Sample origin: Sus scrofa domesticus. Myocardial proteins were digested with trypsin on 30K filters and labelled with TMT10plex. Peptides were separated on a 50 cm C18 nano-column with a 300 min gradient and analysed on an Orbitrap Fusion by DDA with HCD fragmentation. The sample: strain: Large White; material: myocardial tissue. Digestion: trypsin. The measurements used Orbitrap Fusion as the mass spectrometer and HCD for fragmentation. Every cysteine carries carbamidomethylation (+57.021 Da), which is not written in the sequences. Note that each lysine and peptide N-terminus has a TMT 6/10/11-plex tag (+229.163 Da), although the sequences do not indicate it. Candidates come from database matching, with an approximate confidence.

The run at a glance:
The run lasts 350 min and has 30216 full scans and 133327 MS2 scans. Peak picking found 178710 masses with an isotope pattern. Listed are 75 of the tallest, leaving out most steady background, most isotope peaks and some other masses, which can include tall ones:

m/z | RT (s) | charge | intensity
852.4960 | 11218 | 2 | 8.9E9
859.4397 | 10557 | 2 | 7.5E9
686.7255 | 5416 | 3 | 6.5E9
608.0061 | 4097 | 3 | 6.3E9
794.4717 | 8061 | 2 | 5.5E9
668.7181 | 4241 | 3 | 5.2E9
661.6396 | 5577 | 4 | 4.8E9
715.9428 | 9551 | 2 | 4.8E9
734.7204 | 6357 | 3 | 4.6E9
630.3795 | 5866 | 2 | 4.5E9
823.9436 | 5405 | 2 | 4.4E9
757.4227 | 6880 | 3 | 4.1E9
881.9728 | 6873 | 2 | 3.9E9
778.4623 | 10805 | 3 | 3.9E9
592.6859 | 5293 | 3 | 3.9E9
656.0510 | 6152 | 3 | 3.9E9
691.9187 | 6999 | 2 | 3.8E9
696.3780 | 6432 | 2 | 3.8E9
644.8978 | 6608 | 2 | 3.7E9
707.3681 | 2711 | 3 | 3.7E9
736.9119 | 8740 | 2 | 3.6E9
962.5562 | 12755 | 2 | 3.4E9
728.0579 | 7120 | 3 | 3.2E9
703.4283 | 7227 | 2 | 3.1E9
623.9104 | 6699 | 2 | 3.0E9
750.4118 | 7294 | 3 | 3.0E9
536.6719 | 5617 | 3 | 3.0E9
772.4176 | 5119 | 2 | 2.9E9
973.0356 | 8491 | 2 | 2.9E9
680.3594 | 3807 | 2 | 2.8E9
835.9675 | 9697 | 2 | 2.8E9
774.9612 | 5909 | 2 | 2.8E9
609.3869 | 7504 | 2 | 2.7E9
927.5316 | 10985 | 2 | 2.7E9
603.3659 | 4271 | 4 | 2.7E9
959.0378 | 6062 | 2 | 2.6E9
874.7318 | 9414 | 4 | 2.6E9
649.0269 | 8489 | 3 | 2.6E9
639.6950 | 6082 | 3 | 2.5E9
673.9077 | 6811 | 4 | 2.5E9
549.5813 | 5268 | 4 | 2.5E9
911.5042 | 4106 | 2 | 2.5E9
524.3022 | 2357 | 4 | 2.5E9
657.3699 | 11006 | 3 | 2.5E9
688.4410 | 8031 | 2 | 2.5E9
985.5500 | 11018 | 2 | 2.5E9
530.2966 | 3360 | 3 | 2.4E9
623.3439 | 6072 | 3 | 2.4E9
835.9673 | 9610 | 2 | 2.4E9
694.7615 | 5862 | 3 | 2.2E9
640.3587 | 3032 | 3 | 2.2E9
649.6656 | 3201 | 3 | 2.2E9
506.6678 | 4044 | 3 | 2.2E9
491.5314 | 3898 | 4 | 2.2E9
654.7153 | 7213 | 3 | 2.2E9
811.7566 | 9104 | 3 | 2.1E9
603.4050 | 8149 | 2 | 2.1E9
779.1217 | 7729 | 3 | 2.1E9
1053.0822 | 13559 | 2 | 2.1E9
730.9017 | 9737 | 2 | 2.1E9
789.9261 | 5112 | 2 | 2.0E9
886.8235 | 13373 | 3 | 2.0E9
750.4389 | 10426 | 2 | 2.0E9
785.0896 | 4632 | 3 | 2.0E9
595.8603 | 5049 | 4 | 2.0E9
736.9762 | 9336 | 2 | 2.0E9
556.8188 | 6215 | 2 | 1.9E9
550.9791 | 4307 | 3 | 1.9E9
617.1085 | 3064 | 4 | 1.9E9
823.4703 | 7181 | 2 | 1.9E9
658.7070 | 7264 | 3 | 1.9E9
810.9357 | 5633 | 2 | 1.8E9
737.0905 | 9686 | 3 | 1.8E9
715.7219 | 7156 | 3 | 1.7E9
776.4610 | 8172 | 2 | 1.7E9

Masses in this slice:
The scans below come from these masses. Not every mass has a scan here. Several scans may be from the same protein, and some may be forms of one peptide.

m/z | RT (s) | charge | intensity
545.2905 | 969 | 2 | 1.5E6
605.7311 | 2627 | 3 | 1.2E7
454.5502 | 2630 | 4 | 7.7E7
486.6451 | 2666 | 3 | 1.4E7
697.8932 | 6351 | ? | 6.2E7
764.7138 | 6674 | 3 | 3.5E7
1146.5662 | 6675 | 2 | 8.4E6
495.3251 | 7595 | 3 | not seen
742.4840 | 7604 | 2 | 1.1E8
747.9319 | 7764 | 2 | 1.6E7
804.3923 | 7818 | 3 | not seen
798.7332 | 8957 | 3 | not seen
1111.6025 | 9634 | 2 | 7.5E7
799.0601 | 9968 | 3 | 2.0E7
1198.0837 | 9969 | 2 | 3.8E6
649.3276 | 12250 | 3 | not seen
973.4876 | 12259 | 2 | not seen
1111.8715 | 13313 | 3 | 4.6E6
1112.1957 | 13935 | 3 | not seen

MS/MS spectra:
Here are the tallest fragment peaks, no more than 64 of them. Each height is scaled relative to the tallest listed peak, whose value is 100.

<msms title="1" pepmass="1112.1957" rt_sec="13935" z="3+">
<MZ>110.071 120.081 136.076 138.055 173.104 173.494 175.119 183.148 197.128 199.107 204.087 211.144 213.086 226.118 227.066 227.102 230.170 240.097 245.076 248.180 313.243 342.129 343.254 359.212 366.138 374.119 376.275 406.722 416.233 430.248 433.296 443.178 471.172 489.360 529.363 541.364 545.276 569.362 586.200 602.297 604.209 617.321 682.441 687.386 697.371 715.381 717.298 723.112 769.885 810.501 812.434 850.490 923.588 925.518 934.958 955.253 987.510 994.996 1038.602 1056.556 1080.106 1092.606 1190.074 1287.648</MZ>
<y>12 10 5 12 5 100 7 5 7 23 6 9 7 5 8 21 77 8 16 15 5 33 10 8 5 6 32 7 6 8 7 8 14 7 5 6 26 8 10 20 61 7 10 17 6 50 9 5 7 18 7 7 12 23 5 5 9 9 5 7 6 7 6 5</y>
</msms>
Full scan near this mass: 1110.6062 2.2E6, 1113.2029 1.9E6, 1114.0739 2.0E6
Proposed peptide: EAN(deam)GLPLMESNCFDPNKIQLPEDED
Match confidence: probable, 90%
Alternative assignments: none found
From: NADH dehydrogenase [ubiquinone] 1 beta subcomplex subunit 11, mitochondrial (NDUFB11, A0A8D0XB90)
Marked peaks: 604.209 = y5 | 717.298 = y6 | 359.212 = b1 | 430.248 = b2 | 545.276 = b3 | 602.297 = b4 | 715.381 = b5 | 812.434 = b6 | 925.518 = b7 | 1056.556 = b8 | 245.076 = y2-18 | 586.200 = y5-18 | 697.371 = b5-18 | 687.386 = a5 | 342.129 = internal PED | 374.119 = internal EDE | 471.172 = internal PEDE | 569.362 = internal PNK | 682.441 = internal PNKI | 810.501 = internal PNKIQ | 923.588 = internal PNKIQL | 120.081 = imm(F) | 230.170 = whole tag

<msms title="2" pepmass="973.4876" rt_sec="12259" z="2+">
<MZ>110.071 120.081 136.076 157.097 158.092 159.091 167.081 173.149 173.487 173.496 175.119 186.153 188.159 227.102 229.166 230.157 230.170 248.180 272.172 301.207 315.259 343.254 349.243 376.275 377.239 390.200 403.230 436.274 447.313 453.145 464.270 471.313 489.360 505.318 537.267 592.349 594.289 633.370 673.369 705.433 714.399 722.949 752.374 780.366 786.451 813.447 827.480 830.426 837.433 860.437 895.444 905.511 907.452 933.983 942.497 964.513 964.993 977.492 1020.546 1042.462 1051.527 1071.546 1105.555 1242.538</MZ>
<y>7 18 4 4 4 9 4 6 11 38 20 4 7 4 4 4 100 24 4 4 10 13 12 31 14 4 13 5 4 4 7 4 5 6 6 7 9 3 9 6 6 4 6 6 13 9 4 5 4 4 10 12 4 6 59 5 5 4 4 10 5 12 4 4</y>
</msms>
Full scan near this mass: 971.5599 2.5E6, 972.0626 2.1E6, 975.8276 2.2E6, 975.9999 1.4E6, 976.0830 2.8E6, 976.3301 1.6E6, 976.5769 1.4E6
Proposed peptide: FSPEFVDFTAQCLR
Match confidence: probable, 90%
Alternative assignments: none found
From: mitogen-activated protein kinase kinase (MAP2K3, A0A8D1RYS4)
Marked peaks: 175.119 = y1 | 895.444 = y7 | 377.239 = b1 | 464.270 = b2 | 837.433 = b5 | 1051.527 = b7 | 158.092 = y1-17 | 349.243 = a1 | 436.274 = a2 | 120.081 = imm(F) | 230.170 = whole tag

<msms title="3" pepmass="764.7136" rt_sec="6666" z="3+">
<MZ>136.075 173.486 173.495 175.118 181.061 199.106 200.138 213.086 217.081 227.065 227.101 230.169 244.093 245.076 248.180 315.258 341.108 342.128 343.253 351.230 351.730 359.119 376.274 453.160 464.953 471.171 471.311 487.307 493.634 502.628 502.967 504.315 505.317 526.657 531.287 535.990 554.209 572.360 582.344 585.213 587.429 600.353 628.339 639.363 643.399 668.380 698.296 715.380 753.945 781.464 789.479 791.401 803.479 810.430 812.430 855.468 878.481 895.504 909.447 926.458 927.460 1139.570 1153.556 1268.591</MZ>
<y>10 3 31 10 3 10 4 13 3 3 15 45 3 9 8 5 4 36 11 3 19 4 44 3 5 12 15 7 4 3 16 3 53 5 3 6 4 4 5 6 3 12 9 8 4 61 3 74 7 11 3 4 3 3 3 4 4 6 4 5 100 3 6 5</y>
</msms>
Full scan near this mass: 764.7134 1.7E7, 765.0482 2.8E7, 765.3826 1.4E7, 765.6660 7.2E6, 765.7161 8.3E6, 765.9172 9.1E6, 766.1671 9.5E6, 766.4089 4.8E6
Proposed peptide: LQEDPDPEDENLYEK
Match confidence: confident, 99%
Alternative assignments: none found
From: NADH dehydrogenase [ubiquinone] 1 beta subcomplex subunit 11, mitochondrial (NDUFB11, A0A8D0XB90)
Marked peaks: 376.274 = y1 | 505.317 = y2 | 668.380 = y3 | 781.464 = y4 | 895.504 = y5 | 1139.570 = y7 | 343.253 = b1 | 471.311 = b2 | 600.353 = b3 | 715.380 = b4 | 812.430 = b5 | 927.460 = b6 | 1153.556 = b8 | 1268.591 = b9 | 487.307 = y2-18 | 878.481 = y5-17 | 582.344 = b3-18 | 909.447 = b6-18 | 315.258 = a1 | 572.360 = a3 | 199.106 = internal PE-28 | 213.086 = internal DP | 217.081 = internal ED-28 | 227.065 = internal ED-18 | 227.101 = internal PE | 244.093 = internal EN | 245.076 = internal ED | 341.108 = internal DEN-18 | 342.128 = internal EDP | 359.119 = internal DEN | 471.171 = internal PEDE | 554.209 = internal PDPED | 585.213 = internal PEDEN | 698.296 = internal PEDENL | 136.075 = imm(Y) | 230.169 = whole tag

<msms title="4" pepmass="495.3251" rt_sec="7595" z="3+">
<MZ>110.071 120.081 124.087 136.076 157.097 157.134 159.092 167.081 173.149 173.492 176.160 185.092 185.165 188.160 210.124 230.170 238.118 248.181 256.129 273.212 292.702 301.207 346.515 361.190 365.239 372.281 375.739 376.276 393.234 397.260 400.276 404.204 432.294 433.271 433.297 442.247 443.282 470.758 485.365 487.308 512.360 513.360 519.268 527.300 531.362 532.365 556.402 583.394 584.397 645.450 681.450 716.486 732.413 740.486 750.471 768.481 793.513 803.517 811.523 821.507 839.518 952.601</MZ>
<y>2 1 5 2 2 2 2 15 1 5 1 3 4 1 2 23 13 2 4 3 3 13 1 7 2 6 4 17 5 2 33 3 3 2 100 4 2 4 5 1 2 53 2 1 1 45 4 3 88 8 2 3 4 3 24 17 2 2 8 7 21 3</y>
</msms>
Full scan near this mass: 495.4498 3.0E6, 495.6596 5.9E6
Proposed peptide: AVIAPSALVGK
Match confidence: confident, 99%
Alternative assignments: none found
From: NADH dehydrogenase [ubiquinone] 1 beta subcomplex subunit 11, mitochondrial (NDUFB11, A0A8D0XB90)
Marked peaks: 376.276 = y1 | 433.297 = y2 | 532.365 = y3 | 645.450 = y4 | 716.486 = y5 | 803.517 = y6 | 301.207 = b1 | 400.276 = b2 | 513.360 = b3 | 584.397 = b4 | 681.450 = b5 | 768.481 = b6 | 839.518 = b7 | 952.601 = b8 | 750.471 = b6-18 | 821.507 = b7-18 | 273.212 = a1 | 372.281 = a2 | 485.365 = a3 | 556.402 = a4 | 740.486 = a6 | 811.523 = a7 | 157.097 = internal VG | 167.081 = internal PS-18 | 185.092 = internal PS | 238.118 = internal APS-18 | 256.129 = internal APS | 230.170 = whole tag

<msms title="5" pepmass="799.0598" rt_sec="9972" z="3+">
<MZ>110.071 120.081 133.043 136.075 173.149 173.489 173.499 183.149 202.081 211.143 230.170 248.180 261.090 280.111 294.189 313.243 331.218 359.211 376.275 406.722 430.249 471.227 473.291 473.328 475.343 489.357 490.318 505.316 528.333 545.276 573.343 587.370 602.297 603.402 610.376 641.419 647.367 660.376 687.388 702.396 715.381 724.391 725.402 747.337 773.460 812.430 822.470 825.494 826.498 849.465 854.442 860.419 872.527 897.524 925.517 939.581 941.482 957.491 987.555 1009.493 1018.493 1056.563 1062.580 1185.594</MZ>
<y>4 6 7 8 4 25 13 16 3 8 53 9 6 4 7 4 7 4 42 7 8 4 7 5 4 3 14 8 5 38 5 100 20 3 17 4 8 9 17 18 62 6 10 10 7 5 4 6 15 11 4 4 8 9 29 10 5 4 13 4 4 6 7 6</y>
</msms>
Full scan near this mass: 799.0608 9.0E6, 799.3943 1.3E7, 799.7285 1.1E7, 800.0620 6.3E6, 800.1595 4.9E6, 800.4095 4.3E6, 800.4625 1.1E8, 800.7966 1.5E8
Relative to scan 1, the neutral mass is about 939.41 Da lighter. Recurring here: scan 1's b1, b2, b3, b4, b5, b6, b7 and b8.
Proposed peptide: EAN(deam)GLPLMESNCFDPNK
Match confidence: confident, 99%
Alternative assignments: none found
From: NADH dehydrogenase [ubiquinone] 1 beta subcomplex subunit 11, mitochondrial (NDUFB11, A0A8D0XB90)
Marked peaks: 376.275 = y1 | 490.318 = y2 | 587.370 = y3 | 294.189 = y3^2+ | 702.396 = y4 | 849.465 = y5 | 1009.493 = y6 | 359.211 = b1 | 430.249 = b2 | 545.276 = b3 | 602.297 = b4 | 715.381 = b5 | 812.430 = b6 | 925.517 = b7 | 1056.563 = b8 | 1185.594 = b9 | 473.291 = y2-17 | 331.218 = a1 | 687.388 = a5 | 897.524 = a7 | 183.149 = internal LP-28 | 202.081 = internal SN | 211.143 = internal LP | 261.090 = internal ME | 471.227 = internal PLME | 120.081 = imm(F) | 133.043 = imm(C(cam)) | 230.170 = whole tag

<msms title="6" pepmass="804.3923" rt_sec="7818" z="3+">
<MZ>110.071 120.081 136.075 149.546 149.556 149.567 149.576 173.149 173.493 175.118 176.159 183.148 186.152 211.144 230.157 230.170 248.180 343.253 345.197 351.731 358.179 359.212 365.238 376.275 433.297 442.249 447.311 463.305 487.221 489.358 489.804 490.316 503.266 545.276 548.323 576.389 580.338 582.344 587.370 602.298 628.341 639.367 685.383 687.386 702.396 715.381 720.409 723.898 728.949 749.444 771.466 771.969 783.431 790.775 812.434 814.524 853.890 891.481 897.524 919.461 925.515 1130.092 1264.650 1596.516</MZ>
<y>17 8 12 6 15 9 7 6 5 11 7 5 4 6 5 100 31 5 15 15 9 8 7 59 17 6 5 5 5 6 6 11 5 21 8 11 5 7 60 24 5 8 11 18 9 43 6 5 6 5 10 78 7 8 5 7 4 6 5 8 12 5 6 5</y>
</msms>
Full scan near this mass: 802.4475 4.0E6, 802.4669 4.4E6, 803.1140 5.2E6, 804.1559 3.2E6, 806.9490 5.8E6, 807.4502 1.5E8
Against scan 5, the neutral mass is about 16.00 Da heavier. Shared peaks include that scan's b4, b5, b6, b7, y1, y2, y3 and y4.
Proposed peptide: EAN(deam)GLPLM(ox)ESNCFDPNK
Match confidence: confident, 98%
Alternative assignments: none found
From: NADH dehydrogenase [ubiquinone] 1 beta subcomplex subunit 11, mitochondrial (NDUFB11, A0A8D0XB90)
Marked peaks: 376.275 = y1 | 490.316 = y2 | 587.370 = y3 | 702.396 = y4 | 359.212 = b1 | 545.276 = b3 | 602.298 = b4 | 715.381 = b5 | 812.434 = b6 | 925.515 = b7 | 687.386 = a5 | 897.524 = a7 | 358.179 = internal PLM(ox) | 487.221 = internal PLM(ox)E | 120.081 = imm(F) | 230.170 = whole tag

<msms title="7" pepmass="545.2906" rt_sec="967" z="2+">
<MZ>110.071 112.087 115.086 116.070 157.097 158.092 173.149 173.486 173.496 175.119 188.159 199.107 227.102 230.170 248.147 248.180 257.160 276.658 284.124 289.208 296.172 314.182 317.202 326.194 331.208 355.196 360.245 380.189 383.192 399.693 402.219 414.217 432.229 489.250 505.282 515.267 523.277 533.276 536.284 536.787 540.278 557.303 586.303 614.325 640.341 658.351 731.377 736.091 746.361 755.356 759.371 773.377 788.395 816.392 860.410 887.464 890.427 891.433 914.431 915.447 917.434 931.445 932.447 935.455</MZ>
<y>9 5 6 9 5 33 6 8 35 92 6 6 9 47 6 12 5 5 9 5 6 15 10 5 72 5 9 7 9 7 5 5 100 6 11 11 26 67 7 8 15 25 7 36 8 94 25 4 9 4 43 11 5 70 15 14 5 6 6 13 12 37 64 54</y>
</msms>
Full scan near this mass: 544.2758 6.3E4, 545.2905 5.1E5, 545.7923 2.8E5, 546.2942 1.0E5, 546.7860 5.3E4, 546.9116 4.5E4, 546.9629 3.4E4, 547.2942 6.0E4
Proposed peptide: SDTPEGVR
Match confidence: confident, 99%
Alternative assignments: none found
From: ATPase inhibitor, mitochondrial (ATP5IF1, Q29307)
Marked peaks: 175.119 = y1 | 331.208 = y3 | 557.303 = y5 | 658.351 = y6 | 773.377 = y7 | 317.202 = b1 | 432.229 = b2 | 533.276 = b3 | 759.371 = b5 | 816.392 = b6 | 158.092 = y1-17 | 257.160 = y2-17 | 314.182 = y3-17 | 540.278 = y5-17 | 640.341 = y6-18 | 414.217 = b2-18 | 515.267 = b3-18 | 289.208 = a1 | 505.282 = a3 | 731.377 = a5 | 788.395 = a6 | 536.284 = parent-18^2+ | 157.097 = internal GV | 199.107 = internal TP | 227.102 = internal PE | 284.124 = internal PEG | 383.192 = internal PEGV | 112.087 = imm(R-17) | 230.170 = whole tag | 536.787 = parent-18^2+ isotope

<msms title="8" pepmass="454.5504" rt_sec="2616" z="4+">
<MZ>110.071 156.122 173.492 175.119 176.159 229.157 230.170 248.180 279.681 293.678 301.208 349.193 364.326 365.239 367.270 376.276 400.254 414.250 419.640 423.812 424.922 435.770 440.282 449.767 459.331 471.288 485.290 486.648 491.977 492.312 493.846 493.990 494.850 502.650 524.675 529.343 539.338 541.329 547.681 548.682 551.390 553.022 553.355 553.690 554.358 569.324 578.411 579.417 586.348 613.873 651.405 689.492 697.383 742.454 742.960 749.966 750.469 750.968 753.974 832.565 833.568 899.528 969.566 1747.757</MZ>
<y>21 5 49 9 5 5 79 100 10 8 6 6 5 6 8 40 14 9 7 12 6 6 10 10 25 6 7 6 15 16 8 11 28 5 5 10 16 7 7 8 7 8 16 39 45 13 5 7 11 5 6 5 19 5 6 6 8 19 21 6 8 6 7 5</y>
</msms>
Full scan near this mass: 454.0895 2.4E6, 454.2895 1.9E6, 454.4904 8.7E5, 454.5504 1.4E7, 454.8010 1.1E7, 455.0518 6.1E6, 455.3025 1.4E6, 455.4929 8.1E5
Proposed peptide: AREQLAALKK
Match confidence: confident, 99%
Alternative assignments: none found
From: ATPase inhibitor, mitochondrial (ATP5IF1, Q29307)
Marked peaks: 376.276 = y1 | 367.270 = y2^2+ | 423.812 = y3^2+ | 459.331 = y4^2+ | 494.850 = y5^2+ | 551.390 = y6^2+ | 301.208 = b1 | 229.157 = b2^2+ | 586.348 = b3 | 293.678 = b3^2+ | 414.250 = b5^2+ | 449.767 = b6^2+ | 969.566 = b7 | 485.290 = b7^2+ | 440.282 = b2-17 | 569.324 = b3-17 | 697.383 = b4-17 | 349.193 = b4-17^2+ | 230.170 = whole tag

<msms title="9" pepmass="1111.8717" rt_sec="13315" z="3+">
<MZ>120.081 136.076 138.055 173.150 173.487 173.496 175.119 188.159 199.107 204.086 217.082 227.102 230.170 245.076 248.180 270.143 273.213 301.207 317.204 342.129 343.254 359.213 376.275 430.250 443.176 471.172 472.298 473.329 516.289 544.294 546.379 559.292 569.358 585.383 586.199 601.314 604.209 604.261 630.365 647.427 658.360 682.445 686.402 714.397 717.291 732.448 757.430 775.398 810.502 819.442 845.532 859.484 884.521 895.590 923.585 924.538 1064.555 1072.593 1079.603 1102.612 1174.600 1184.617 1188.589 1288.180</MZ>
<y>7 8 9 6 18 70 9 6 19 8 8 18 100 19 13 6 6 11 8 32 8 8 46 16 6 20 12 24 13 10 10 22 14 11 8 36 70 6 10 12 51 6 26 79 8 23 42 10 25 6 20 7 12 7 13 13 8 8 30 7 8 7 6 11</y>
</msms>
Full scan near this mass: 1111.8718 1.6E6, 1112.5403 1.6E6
Relative to scan 1, the neutral mass is about 0.97 Da lighter. Recurring here: scan 1's b1, b2, y5 and y6. Shifted by that mass: scan 1's b3 to 544.294, b4 to 601.314, b5 to 714.397, b7 to 924.538.
Proposed peptide: EANGLPLMESNCFDPNKIQLPEDED
Match confidence: probable, 90%
Alternative assignments: none found
From: NADH dehydrogenase [ubiquinone] 1 beta subcomplex subunit 11, mitochondrial (NDUFB11, A0A8D0XB90)
Marked peaks: 604.209 = y5 | 717.291 = y6 | 359.213 = b1 | 430.250 = b2 | 544.294 = b3 | 601.314 = b4 | 714.397 = b5 | 924.538 = b7 | 1184.617 = b9 | 1188.589 = b17^2+ | 245.076 = y2-18 | 586.199 = y5-18 | 686.402 = a5 | 342.129 = internal PED | 471.172 = internal PEDE | 569.358 = internal PNK | 682.445 = internal PNKI | 810.502 = internal PNKIQ | 923.585 = internal PNKIQL | 120.081 = imm(F) | 230.170 = whole tag

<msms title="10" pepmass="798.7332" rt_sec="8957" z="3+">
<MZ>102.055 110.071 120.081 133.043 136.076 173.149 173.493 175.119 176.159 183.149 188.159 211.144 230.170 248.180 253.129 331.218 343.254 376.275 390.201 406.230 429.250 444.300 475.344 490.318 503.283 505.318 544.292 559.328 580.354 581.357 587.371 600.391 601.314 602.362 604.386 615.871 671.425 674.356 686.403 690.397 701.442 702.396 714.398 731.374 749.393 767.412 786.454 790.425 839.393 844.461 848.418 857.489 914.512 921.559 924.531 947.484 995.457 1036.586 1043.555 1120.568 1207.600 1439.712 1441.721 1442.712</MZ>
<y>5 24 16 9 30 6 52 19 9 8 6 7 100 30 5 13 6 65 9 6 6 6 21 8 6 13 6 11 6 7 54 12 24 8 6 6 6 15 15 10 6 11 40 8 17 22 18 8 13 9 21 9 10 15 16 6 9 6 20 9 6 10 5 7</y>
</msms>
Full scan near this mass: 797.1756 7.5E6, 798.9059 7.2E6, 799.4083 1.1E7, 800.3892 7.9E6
Against scan 5, the neutral mass is about 0.98 Da lighter. Recurring here: scan 5's y1, y2, y3 and y4. Shifted by that mass: that scan's b3 to 544.292, b4 to 601.314, b5 to 714.398, b7 to 924.531.
Proposed peptide: EANGLPLMESNCFDPNK
Match confidence: confident, 99%
Alternative assignments: none found
From: NADH dehydrogenase [ubiquinone] 1 beta subcomplex subunit 11, mitochondrial (NDUFB11, A0A8D0XB90)
Marked peaks: 376.275 = y1 | 490.318 = y2 | 587.371 = y3 | 702.396 = y4 | 544.292 = b3 | 601.314 = b4 | 714.398 = b5 | 924.531 = b7 | 331.218 = a1 | 686.403 = a5 | 102.055 = imm(E) | 120.081 = imm(F) | 133.043 = imm(C(cam)) | 230.170 = whole tag

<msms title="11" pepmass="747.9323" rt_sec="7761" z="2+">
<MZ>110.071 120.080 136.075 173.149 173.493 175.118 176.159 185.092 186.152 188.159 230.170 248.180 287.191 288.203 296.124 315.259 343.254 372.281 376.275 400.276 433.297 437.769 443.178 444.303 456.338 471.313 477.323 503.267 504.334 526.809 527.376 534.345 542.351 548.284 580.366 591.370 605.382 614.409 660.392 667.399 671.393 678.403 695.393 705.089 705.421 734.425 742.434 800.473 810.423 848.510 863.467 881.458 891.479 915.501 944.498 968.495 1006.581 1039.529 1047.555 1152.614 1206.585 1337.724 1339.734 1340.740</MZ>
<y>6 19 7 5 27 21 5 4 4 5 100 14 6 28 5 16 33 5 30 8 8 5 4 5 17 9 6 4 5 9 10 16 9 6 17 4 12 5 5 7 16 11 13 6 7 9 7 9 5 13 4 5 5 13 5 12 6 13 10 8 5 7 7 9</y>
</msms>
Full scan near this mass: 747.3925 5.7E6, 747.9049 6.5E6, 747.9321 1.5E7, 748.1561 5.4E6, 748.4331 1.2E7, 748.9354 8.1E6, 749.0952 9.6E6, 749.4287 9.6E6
Proposed peptide: LLASADDFGK
Match confidence: confident, 99%
Alternative assignments: none found
From: EMAP like 2 (EML2, A0A4X1VWI6)
Marked peaks: 376.275 = y1 | 433.297 = y2 | 580.366 = y3 | 695.393 = y4 | 810.423 = y5 | 881.458 = y6 | 968.495 = y7 | 1039.529 = y8 | 1152.614 = y9 | 343.254 = b1 | 456.338 = b2 | 527.376 = b3 | 614.409 = b4 | 800.473 = b6 | 915.501 = b7 | 315.259 = a1 | 120.080 = imm(F) | 230.170 = whole tag
Probably co-isolated: GIAAEAPMKEEYADFKPFER, 4+, precursor 747.40. Ions: 175.118 = y1 | 400.276 = b2 | 471.313 = b3 | 542.351 = b4 | 548.284 = y4 | 671.393 = b5 | 742.434 = b6

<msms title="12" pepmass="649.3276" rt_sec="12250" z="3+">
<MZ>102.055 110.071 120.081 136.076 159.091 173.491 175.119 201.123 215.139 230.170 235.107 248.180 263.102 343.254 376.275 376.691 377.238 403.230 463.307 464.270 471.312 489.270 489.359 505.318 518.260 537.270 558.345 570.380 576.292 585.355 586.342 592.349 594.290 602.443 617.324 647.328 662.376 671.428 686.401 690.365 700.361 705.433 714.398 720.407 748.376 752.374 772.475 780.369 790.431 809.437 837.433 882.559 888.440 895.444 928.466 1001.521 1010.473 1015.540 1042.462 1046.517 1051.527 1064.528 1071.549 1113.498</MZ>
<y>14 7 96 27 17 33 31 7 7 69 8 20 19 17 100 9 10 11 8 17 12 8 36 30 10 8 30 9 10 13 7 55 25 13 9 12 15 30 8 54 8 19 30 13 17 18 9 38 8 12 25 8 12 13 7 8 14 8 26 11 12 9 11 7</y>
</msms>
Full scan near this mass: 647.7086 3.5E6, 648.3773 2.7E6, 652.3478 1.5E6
Same neutral mass as scan 2, in a different charge state and at about the same time. Recurring here: that scan's b1, b2, b5, b7, y1 and y7.
Proposed peptide: FSPEFVDFTAQCLR
Match confidence: confident, 99%
Alternative assignments: none found
From: mitogen-activated protein kinase kinase (MAP2K3, A0A8D1RYS4)
Marked peaks: 175.119 = y1 | 576.292 = y4 | 647.328 = y5 | 748.376 = y6 | 895.444 = y7 | 1010.473 = y8 | 377.238 = b1 | 464.270 = b2 | 690.365 = b4 | 837.433 = b5 | 1051.527 = b7 | 809.437 = a5 | 102.055 = imm(E) | 120.081 = imm(F) | 230.170 = whole tag
Probably co-isolated: LQNEIEDLM(ox)VDVER, 3+, precursor 650.00. Ions: 403.230 = y3 | 471.312 = b2 | 518.260 = y4 | 585.355 = b3 | 617.324 = y5 | 714.398 = b4 | 1071.549 = b7

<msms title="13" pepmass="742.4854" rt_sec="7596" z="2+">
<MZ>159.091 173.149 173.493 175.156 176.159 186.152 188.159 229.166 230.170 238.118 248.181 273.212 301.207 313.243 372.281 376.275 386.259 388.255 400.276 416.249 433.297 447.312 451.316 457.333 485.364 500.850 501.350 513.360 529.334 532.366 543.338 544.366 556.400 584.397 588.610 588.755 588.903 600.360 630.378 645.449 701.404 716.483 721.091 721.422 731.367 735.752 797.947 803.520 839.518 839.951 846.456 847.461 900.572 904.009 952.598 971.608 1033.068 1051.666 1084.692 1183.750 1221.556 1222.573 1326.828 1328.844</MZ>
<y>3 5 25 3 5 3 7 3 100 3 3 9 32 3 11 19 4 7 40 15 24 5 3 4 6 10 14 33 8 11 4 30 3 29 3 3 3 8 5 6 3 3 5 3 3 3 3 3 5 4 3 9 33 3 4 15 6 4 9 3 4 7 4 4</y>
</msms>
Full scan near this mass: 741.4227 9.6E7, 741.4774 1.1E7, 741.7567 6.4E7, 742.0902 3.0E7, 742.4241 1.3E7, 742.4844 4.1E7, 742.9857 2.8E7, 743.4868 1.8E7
Same neutral mass as scan 4, in a different charge state and at about the same time. The peaks in common include scan 4's b7, b8, y1, y2, y3, y4, y5 and y6.
Proposed peptide: AVIAPSALVGK
Match confidence: confident, 99%
Alternative assignments: none found
From: NADH dehydrogenase [ubiquinone] 1 beta subcomplex subunit 11, mitochondrial (NDUFB11, A0A8D0XB90)
Marked peaks: 376.275 = y1 | 433.297 = y2 | 532.366 = y3 | 645.449 = y4 | 716.483 = y5 | 803.520 = y6 | 900.572 = y7 | 971.608 = y8 | 1084.692 = y9 | 1183.750 = y10 | 301.207 = b1 | 400.276 = b2 | 513.360 = b3 | 584.397 = b4 | 839.518 = b7 | 952.598 = b8 | 1051.666 = b9 | 273.212 = a1 | 372.281 = a2 | 485.364 = a3 | 556.400 = a4 | 230.170 = whole tag

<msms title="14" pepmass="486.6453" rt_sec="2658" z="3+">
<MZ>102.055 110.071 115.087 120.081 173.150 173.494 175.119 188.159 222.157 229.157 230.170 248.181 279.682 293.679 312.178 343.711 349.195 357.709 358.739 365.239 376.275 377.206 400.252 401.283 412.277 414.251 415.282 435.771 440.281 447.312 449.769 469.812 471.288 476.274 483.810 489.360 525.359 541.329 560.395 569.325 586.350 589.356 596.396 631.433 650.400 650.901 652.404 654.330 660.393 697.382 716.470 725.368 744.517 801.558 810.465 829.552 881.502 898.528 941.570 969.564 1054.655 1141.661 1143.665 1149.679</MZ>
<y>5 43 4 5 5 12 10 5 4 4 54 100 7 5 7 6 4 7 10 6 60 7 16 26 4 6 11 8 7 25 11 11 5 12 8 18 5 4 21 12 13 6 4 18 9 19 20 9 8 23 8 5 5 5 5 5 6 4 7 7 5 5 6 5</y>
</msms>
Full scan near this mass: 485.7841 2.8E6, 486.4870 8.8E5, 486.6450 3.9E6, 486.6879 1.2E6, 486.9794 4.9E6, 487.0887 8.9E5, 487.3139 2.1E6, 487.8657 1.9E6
Compared with scan 8, the neutral mass is about 357.26 Da lighter. Shared peaks include scan 8's b2^2+, b3, b3^2+, b5^2+, b6^2+, b7 and y1.
Proposed peptide: AREQLAALK
Match confidence: confident, 99%
Alternative assignments: none found
From: ATPase inhibitor, mitochondrial (ATP5IF1, Q29307)
Marked peaks: 376.275 = y1 | 489.360 = y2 | 560.395 = y3 | 631.433 = y4 | 744.517 = y5 | 229.157 = b2^2+ | 586.350 = b3 | 293.679 = b3^2+ | 357.709 = b4^2+ | 414.251 = b5^2+ | 898.528 = b6 | 449.769 = b6^2+ | 969.564 = b7 | 440.281 = b2-17 | 569.325 = b3-17 | 697.382 = b4-17 | 349.195 = b4-17^2+ | 810.465 = b5-17 | 881.502 = b6-17 | 941.570 = a7 | 102.055 = imm(E) | 230.170 = whole tag

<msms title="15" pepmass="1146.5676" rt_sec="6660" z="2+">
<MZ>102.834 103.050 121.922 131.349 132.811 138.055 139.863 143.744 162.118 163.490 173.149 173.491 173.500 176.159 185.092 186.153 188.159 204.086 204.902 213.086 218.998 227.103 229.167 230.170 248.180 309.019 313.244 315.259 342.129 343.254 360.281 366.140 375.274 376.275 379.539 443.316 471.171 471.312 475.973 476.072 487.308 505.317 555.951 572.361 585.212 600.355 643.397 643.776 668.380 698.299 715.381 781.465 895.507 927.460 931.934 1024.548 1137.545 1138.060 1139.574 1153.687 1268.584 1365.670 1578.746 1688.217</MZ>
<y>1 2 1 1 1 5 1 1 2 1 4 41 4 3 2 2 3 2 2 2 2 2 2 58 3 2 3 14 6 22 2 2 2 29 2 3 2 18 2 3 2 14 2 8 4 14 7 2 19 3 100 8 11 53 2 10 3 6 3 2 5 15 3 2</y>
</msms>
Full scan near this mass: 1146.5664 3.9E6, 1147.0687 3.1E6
Same neutral mass as scan 3, in a different charge state and at about the same time. Shared peaks include scan 3's b6, b9, y1, y2, y3, y4, y5 and y7.
Proposed peptide: LQEDPDPEDENLYEK
Match confidence: confident, 99%
Alternative assignments: none found
From: NADH dehydrogenase [ubiquinone] 1 beta subcomplex subunit 11, mitochondrial (NDUFB11, A0A8D0XB90)
Marked peaks: 376.275 = y1 | 505.317 = y2 | 668.380 = y3 | 781.465 = y4 | 895.507 = y5 | 1024.548 = y6 | 1139.574 = y7 | 1365.670 = y9 | 343.254 = b1 | 471.312 = b2 | 600.355 = b3 | 715.381 = b4 | 927.460 = b6 | 1268.584 = b9 | 487.308 = y2-18 | 315.259 = a1 | 443.316 = a2 | 572.361 = a3 | 1138.060 = parent-17^2+ | 185.092 = internal DP-28 | 213.086 = internal DP | 227.103 = internal PE | 342.129 = internal EDP | 471.171 = internal PEDE | 585.212 = internal PEDEN | 698.299 = internal PEDENL | 230.170 = whole tag

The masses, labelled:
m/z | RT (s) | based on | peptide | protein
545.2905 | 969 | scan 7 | SDTPEGVR | ATP5IF1
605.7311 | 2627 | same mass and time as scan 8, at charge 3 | AREQLAALKK | ATP5IF1
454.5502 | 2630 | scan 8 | AREQLAALKK | ATP5IF1
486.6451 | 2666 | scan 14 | AREQLAALK | ATP5IF1
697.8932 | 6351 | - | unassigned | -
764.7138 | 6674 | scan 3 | LQEDPDPEDENLYEK | NDUFB11
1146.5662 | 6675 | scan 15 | LQEDPDPEDENLYEK | NDUFB11
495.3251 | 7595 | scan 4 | AVIAPSALVGK | NDUFB11
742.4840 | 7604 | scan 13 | AVIAPSALVGK | NDUFB11
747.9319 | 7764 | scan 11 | LLASADDFGK | EML2
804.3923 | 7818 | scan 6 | EAN(deam)GLPLM(ox)ESNCFDPNK | NDUFB11
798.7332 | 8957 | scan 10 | EANGLPLMESNCFDPNK | NDUFB11
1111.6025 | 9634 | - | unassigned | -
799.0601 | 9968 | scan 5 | EAN(deam)GLPLMESNCFDPNK | NDUFB11
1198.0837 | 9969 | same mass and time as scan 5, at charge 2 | EAN(deam)GLPLMESNCFDPNK | NDUFB11
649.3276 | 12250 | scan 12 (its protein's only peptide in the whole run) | FSPEFVDFTAQCLR | MAP2K3 (rests on one peptide)
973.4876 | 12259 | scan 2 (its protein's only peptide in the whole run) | FSPEFVDFTAQCLR | MAP2K3 (rests on one peptide)
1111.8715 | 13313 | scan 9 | EANGLPLMESNCFDPNKIQLPEDED | NDUFB11
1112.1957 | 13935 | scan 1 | EAN(deam)GLPLMESNCFDPNKIQLPEDED | NDUFB11

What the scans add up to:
- Scans 1, 3, 4, 5, 6, 9, 10, 13 and 15: 4 peptides of NADH dehydrogenase [ubiquinone] 1 beta subcomplex subunit 11, mitochondrial (NDUFB11, A0A8D0XB90). These scans cover residues 36-46, 55-69 and 140-164 of its 164 residues.
- Scans 7, 8 and 14: 3 peptides of ATPase inhibitor, mitochondrial (ATP5IF1, Q29307). These scans cover residues 27-34 and 63-72 of its 108 residues.